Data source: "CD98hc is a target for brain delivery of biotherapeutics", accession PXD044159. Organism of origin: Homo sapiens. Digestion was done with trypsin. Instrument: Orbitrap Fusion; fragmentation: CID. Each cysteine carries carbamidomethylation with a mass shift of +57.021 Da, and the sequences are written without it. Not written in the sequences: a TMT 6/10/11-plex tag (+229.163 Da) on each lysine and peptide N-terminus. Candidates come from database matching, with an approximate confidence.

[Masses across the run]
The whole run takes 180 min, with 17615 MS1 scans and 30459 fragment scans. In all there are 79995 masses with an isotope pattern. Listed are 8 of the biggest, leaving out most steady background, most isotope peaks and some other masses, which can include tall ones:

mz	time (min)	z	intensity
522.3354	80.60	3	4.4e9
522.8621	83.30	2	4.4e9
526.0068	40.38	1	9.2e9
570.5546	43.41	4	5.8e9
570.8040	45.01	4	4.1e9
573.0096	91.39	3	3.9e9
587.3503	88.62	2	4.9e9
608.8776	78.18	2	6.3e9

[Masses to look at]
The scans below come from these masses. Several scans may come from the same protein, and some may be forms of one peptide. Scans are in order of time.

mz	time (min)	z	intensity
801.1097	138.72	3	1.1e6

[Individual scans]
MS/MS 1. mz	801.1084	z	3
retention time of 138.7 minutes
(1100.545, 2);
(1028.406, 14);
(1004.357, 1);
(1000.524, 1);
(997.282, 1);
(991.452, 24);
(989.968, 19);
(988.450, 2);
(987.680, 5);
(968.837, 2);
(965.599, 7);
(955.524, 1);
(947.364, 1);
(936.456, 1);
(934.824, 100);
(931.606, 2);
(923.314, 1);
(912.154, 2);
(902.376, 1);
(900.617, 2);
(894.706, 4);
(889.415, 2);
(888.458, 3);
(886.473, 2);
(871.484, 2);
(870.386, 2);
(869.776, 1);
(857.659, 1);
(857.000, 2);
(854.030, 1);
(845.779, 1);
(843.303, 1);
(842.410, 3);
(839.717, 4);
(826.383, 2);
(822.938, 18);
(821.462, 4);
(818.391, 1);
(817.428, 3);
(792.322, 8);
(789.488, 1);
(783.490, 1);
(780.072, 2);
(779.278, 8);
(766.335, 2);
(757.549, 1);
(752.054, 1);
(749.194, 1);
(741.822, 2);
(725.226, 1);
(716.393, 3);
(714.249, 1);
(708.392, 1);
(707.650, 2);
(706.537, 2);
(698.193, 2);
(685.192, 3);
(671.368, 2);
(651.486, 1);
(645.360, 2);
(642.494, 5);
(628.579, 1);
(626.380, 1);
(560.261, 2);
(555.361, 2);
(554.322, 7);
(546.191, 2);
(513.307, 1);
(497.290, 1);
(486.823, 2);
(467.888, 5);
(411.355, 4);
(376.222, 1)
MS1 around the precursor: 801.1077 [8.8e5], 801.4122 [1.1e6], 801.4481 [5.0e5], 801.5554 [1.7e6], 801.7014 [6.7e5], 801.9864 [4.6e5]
Call: TAPATMSTPTILVATAVHAYR
Estimated confidence: 0.90
Lower-ranked matches: none
Peak assignments: 645.360 y5, 671.368 b5, 716.393 y6, 817.428 y7, 871.484 b7-H2O, 888.458 y8, 1000.524 y19^2

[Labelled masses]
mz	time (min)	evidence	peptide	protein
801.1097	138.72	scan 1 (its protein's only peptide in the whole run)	TAPATMSTPTILVATAVHAYR	FKBP15 (rests on one peptide)